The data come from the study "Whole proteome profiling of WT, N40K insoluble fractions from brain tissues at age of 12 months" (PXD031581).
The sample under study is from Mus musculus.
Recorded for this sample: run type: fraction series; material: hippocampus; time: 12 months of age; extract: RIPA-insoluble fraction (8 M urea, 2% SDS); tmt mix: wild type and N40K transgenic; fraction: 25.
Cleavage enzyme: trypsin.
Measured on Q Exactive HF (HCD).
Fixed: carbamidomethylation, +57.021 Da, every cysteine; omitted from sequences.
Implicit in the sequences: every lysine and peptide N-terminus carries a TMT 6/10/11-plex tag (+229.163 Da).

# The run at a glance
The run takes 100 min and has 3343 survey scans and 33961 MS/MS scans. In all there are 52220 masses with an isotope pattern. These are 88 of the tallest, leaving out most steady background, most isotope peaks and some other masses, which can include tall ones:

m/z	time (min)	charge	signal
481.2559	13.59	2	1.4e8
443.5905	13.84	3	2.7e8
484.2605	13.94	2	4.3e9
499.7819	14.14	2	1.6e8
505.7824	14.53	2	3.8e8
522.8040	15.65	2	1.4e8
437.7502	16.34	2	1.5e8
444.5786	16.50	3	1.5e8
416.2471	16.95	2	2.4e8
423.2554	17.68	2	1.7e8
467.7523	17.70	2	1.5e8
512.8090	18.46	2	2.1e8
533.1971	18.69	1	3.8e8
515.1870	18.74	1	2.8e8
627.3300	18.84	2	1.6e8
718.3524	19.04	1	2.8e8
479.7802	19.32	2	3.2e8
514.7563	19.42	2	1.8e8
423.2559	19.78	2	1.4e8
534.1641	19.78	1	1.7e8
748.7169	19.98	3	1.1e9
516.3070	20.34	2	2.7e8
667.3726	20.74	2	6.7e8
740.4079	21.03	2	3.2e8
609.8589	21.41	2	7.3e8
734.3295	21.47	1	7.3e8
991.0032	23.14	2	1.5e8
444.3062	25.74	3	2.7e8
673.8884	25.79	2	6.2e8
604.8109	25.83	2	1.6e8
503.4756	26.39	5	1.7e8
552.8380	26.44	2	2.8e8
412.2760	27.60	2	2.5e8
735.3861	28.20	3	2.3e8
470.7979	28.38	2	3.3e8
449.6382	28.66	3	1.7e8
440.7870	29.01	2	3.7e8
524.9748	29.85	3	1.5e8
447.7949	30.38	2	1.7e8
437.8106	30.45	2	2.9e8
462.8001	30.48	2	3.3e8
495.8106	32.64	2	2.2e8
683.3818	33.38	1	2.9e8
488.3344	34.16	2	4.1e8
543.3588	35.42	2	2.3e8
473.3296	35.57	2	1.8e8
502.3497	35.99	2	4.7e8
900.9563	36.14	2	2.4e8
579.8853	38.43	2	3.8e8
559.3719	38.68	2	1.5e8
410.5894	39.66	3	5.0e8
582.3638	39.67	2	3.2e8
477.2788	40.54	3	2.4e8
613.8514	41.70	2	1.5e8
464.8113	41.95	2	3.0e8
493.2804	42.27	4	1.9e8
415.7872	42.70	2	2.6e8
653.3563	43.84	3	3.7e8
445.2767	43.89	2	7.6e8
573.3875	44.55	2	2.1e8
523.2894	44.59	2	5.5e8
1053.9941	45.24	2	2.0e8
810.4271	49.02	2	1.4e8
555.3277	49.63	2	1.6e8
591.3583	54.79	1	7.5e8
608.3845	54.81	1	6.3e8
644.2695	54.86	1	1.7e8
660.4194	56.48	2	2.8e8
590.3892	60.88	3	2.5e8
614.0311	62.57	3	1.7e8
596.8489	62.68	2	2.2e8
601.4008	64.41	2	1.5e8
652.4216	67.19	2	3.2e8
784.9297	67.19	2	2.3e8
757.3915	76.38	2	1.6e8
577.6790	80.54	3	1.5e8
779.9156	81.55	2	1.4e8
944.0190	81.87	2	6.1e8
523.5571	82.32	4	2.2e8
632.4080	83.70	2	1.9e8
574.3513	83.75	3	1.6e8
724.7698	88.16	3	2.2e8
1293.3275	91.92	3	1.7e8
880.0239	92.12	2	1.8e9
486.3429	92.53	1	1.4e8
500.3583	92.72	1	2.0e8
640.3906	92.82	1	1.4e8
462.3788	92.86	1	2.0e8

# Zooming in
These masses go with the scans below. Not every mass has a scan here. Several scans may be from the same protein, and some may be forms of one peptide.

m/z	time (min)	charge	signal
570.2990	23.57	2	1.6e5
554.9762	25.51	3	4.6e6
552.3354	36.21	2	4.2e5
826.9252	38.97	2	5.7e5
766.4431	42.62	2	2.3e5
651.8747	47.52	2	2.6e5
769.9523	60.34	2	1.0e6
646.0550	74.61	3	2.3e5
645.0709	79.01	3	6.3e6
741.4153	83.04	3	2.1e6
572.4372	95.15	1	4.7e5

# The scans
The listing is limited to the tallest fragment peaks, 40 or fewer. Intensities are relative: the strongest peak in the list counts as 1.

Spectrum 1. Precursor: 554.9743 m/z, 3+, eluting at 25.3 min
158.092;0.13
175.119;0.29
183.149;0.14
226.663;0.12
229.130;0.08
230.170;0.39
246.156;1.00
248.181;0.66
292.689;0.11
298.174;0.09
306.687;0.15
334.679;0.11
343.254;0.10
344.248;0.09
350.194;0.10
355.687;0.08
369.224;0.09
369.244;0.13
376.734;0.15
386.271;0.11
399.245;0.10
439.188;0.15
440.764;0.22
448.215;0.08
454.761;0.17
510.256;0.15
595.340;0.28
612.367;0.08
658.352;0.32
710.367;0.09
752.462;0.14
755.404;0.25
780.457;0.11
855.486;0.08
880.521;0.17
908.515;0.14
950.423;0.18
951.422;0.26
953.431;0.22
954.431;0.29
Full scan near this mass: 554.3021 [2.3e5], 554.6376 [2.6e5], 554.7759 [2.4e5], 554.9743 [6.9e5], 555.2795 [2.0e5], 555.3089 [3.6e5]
Peptide: RPEPAQPPISDAR (99%)
Protein: Actin-binding protein WASF3 (Wasf3, Q8VHI6)
Labelled peaks:
y1-NH3: 158.092
y1: 175.119
y2-NH3: 229.130
tag ion: 230.170
y2: 246.156
b3-NH3^2: 298.174
b3^2: 306.687
b1: 386.271
y4: 448.215
b6^2: 454.761
internal PPISD: 510.256
b3-NH3: 595.340
b3: 612.367
y6: 658.352
a5: 752.462
y7: 755.404
b5: 780.457
a6: 880.521
b6: 908.515

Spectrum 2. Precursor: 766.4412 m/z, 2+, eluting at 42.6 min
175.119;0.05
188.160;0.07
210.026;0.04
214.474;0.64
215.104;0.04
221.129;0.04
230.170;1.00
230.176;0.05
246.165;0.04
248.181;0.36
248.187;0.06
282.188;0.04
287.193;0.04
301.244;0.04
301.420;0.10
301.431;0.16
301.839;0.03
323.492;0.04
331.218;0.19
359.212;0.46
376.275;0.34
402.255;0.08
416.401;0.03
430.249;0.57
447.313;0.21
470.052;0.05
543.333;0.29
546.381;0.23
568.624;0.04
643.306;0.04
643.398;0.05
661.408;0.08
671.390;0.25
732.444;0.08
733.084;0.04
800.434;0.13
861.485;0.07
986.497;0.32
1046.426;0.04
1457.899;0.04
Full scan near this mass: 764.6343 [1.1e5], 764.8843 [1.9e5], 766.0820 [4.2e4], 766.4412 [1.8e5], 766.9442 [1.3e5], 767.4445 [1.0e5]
Peptide: EALQEADVAK (99%)
Protein: Disks large homolog 5 (Dlg5, E9Q9R9)
Labelled peaks:
internal DV: 215.104
tag ion: 230.170
a1: 331.218
b1: 359.212
y1: 376.275
a2: 402.255
b2: 430.249
y2: 447.313
b3: 543.333
y3: 546.381
y4-H2O: 643.398
y4: 661.408
b4: 671.390
y5: 732.444
b5: 800.434
y6: 861.485
b7: 986.497

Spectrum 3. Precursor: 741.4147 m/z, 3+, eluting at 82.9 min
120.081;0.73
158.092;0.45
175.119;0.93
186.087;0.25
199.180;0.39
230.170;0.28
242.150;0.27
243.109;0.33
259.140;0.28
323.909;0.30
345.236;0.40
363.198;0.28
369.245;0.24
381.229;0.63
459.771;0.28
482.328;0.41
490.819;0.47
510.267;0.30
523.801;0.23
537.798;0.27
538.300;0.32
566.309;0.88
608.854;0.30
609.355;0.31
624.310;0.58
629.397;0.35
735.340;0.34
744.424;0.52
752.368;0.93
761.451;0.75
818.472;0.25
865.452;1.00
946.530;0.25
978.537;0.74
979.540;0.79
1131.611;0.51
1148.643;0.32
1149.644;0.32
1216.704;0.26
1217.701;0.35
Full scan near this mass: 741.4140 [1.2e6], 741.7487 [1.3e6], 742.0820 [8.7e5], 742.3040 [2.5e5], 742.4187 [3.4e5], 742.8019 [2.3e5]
Peptide: RLFN[Deamidated]GQQGIIIQNFSTR (98%)
Protein: Neuronal growth regulator 1 (Negr1, Q80Z24)
Labelled peaks:
Imm-F: 120.081
y1-NH3: 158.092
y1: 175.119
internal GQ: 186.087
tag ion: 230.170
internal IQ: 242.150
internal QN: 243.109
y2-NH3: 259.140
y3: 363.198
b4^2: 381.229
b2-NH3: 482.328
y4: 510.267
b7^2: 537.798
b7^2 iso1: 538.300
b8^2: 566.309
y5: 624.310
b3-NH3: 629.397
y6-NH3: 735.340
b4-NH3: 744.424
y6: 752.368
b4: 761.451
b5: 818.472
y7: 865.452
b6: 946.530
y8: 978.537
y8 iso1: 979.540
b8: 1131.611
y10: 1148.643
y10 iso1: 1149.644

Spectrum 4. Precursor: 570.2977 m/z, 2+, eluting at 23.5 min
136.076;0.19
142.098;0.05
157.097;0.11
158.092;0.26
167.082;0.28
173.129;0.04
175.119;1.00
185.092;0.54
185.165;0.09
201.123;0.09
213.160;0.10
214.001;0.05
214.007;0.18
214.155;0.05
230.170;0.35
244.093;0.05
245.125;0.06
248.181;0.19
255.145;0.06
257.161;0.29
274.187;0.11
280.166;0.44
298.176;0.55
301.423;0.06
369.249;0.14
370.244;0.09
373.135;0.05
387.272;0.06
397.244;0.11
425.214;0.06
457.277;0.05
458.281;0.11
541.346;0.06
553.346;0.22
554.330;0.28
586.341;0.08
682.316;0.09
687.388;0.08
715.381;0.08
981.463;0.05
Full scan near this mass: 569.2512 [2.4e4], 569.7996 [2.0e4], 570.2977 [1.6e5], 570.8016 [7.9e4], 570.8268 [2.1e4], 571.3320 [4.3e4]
Peptide: IDQEYSR (90%)
Protein: Disks large homolog 5 (Dlg5, E9Q9R9)
Labelled peaks:
Imm-Y: 136.076
y1-NH3: 158.092
y1: 175.119
tag ion: 230.170
y2-NH3: 245.125
internal DQE: 373.135
y3: 425.214
b2: 458.281
b3: 586.341
y5: 682.316
a4: 687.388
b4: 715.381

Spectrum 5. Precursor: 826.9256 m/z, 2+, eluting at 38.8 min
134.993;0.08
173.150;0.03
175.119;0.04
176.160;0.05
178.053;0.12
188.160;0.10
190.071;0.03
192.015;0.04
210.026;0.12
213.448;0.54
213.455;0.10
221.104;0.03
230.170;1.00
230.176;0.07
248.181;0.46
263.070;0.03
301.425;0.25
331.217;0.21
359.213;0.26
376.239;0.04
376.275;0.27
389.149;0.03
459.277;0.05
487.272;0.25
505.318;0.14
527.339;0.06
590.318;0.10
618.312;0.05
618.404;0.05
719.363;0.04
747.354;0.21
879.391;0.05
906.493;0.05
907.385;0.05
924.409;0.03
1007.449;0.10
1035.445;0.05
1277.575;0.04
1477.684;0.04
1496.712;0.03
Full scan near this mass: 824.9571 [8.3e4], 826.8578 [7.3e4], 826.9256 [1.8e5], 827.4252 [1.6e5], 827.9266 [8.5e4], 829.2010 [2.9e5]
Peptide: EQMECQLEK (99%)
Protein: Disks large homolog 5 (Dlg5, E9Q9R9)
Labelled peaks:
tag ion: 230.170
a1: 331.217
b1: 359.213
y1: 376.275
internal QME: 389.149
a2: 459.277
b2: 487.272
y2: 505.318
a3: 590.318
b3: 618.312
y3: 618.404
a4: 719.363
b4: 747.354
a5: 879.391
y5: 906.493
b5: 907.385
a6: 1007.449
b6: 1035.445
b8: 1277.575

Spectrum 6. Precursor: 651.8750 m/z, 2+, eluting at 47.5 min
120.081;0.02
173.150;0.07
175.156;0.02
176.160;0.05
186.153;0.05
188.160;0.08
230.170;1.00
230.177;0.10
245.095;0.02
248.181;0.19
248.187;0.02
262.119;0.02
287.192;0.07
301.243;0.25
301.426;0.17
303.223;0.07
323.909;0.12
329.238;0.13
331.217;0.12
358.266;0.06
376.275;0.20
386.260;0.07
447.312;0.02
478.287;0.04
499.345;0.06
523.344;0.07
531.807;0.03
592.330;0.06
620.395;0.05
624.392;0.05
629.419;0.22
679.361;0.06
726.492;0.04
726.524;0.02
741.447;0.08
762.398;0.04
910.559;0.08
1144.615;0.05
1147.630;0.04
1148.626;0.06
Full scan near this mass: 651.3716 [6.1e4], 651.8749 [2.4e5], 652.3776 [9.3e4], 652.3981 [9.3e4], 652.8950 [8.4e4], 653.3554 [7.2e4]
Peptide: TFNSTFK (99%)
Protein: Neuropilin and tolloid-like protein 2 (Neto2, Q8BNJ6)
Labelled peaks:
Imm-F: 120.081
tag ion: 230.170
a1: 303.223
b1: 331.217
y1-H2O: 358.266
y1: 376.275
b2: 478.287
y2: 523.344
b3: 592.330
y3: 624.392
b4: 679.361
b5-H2O: 762.398

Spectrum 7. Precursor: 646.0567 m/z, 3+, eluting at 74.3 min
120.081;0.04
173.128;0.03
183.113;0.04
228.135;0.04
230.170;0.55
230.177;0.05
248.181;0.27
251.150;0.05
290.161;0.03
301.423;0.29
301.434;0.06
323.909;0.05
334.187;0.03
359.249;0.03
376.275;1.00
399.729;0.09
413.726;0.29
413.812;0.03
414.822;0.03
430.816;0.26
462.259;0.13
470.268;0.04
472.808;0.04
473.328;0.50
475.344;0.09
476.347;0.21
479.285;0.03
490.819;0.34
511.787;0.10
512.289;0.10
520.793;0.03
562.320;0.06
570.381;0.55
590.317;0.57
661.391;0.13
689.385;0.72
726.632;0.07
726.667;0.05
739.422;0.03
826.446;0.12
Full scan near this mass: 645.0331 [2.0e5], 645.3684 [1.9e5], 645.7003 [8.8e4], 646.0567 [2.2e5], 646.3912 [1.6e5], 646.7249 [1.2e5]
Peptide: TMQVHLTVQVPPK (99%)
Protein: Neuronal growth regulator 1 (Negr1, Q80Z24)
Labelled peaks:
internal QV: 228.135
tag ion: 230.170
internal HL: 251.150
y1-NH3: 359.249
y1: 376.275
b5^2: 413.726
b2: 462.259
b6^2: 470.268
y2: 473.328
b7-H2O^2: 511.787
b7-H2O^2 iso1: 512.289
b7^2: 520.793
a3: 562.320
y3: 570.381
b3: 590.317
a4: 661.391
b4: 689.385
b5: 826.446

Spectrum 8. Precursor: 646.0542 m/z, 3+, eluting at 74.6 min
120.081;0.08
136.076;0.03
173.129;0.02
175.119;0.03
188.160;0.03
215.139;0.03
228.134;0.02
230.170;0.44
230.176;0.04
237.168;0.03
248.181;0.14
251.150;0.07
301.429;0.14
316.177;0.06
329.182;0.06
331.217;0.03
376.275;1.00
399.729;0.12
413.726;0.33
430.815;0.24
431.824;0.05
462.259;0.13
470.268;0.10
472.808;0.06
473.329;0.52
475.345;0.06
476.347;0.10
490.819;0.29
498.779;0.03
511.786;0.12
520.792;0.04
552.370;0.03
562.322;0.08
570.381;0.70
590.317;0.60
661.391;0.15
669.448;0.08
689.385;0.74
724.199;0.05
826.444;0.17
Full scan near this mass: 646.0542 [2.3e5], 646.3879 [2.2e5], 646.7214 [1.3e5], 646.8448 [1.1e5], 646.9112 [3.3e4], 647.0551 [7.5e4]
The same precursor as scan 7 and at about the same time. Shared peaks include that scan's b4, b5, b5^2, b6^2, b7^2, y1, y2 and y3.
Peptide: TMQVHLTVQVPPK (99%)
Protein: Neuronal growth regulator 1 (Negr1, Q80Z24)
Labelled peaks:
internal LT: 215.139
internal QV: 228.134
tag ion: 230.170
y2^2: 237.168
internal HL: 251.150
internal TVQ: 329.182
b1: 331.217
y1: 376.275
b5^2: 413.726
b2: 462.259
b6^2: 470.268
y2: 473.329
b7-H2O^2: 511.786
b7^2: 520.792
y3-H2O: 552.370
a3: 562.322
y3: 570.381
b3: 590.317
a4: 661.391
y4: 669.448
b4: 689.385
b5: 826.444

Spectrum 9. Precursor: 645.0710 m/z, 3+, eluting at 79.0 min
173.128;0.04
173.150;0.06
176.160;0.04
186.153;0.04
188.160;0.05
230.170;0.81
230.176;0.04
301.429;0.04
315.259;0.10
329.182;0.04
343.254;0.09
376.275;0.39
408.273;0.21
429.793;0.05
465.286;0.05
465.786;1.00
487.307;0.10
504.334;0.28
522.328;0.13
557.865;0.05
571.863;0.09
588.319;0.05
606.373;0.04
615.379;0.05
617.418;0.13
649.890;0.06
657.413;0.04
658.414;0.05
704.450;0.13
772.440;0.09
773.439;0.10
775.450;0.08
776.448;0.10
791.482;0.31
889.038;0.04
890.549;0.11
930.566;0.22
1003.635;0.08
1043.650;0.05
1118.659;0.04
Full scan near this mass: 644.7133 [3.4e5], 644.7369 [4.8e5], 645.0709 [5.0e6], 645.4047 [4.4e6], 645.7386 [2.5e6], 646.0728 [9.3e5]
Peptide: IKDDIVSSLQK (99%)
Protein: Protein FAM81A (Fam81a, Q3UXZ6)
Labelled peaks:
tag ion: 230.170
a1: 315.259
internal SLQ: 329.182
b1: 343.254
y1: 376.275
b3^2: 408.273
b4^2: 465.786
y2-NH3: 487.307
y2: 504.334
b5^2: 522.328
b6^2: 571.863
internal KDD: 588.319
b7-H2O^2: 606.373
b7^2: 615.379
y3: 617.418
b8-H2O^2: 649.890
y4: 704.450
y5: 791.482
y6: 890.549
b4: 930.566
y7: 1003.635
b5: 1043.650
y8: 1118.659

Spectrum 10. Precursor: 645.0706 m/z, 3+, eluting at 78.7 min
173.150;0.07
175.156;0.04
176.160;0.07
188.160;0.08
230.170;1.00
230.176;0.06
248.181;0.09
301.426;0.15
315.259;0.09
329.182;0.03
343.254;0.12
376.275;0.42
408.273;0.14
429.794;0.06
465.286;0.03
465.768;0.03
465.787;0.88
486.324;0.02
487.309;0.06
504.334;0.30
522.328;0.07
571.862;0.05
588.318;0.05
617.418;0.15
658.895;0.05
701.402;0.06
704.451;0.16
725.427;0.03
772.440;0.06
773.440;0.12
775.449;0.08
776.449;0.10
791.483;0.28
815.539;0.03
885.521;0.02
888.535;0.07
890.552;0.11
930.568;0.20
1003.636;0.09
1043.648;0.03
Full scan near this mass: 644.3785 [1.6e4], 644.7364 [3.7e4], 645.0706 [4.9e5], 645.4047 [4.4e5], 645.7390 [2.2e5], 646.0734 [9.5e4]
Same precursor as scan 9 and at about the same time. The peaks in common include scan 9's b6^2, y1, y2, y3, y4, y5, y6 and y7.
Peptide: IKDDIVSSLQK (99%)
Protein: Protein FAM81A (Fam81a, Q3UXZ6)
Labelled peaks:
tag ion: 230.170
a1: 315.259
internal SLQ: 329.182
b1: 343.254
y1: 376.275
b3^2: 408.273
b4^2: 465.787
y2-H2O: 486.324
y2-NH3: 487.309
y2: 504.334
b5^2: 522.328
b6^2: 571.862
internal KDD: 588.318
y3: 617.418
b8^2: 658.895
internal KDDI: 701.402
y4: 704.451
y5: 791.483
b3: 815.539
y6: 890.552
b4: 930.568
y7: 1003.636
b5: 1043.648

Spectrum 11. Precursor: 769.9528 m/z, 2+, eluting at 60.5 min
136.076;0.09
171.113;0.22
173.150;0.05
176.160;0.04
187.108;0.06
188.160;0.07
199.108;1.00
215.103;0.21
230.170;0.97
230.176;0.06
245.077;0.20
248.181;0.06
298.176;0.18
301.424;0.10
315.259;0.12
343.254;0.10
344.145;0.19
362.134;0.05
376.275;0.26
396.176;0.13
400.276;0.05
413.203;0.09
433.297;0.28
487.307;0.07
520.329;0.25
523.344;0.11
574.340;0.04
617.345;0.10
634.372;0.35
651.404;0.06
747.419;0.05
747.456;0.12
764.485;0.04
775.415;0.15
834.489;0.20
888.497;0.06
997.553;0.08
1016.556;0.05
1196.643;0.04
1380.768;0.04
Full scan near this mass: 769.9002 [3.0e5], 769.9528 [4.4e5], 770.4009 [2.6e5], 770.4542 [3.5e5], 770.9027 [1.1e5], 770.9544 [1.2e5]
Peptide: LGSSSNLQFK (99%)
Protein: Disks large homolog 5 (Dlg5, E9Q9R9)
Labelled peaks:
tag ion: 230.170
a1: 315.259
b1: 343.254
y1: 376.275
b2: 400.276
b3: 487.307
y2: 523.344
b4: 574.340
y3-NH3: 634.372
y3: 651.404
a6: 747.419
y4-NH3: 747.456
y4: 764.485
b6: 775.415
b7: 888.497
b8: 1016.556
y9: 1196.643

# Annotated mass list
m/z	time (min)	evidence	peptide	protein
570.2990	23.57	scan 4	IDQEYSR	Dlg5
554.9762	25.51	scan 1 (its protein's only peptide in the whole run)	RPEPAQPPISDAR	Wasf3 (rests on one peptide)
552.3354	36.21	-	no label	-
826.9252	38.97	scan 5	EQMECQLEK	Dlg5
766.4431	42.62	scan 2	EALQEADVAK	Dlg5
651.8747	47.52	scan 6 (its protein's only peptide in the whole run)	TFNSTFK	Neto2 (rests on one peptide)
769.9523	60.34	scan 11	LGSSSNLQFK	Dlg5
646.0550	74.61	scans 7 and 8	TMQVHLTVQVPPK	Negr1
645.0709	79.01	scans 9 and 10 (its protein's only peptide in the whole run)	IKDDIVSSLQK	Fam81a (rests on one peptide)
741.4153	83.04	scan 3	RLFN[Deamidated]GQQGIIIQNFSTR	Negr1
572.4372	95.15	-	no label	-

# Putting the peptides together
- Scans 2, 4, 5 and 11: 4 peptides of Disks large homolog 5 (Dlg5, E9Q9R9). These scans cover residues 511-520, 584-592, 1261-1270 and 1878-1884 of its 1921 residues.
- Scans 3, 7 and 8: 2 peptides of Neuronal growth regulator 1 (Negr1, Q80Z24). These scans cover residues 122-134 and 257-273 of its 348 residues.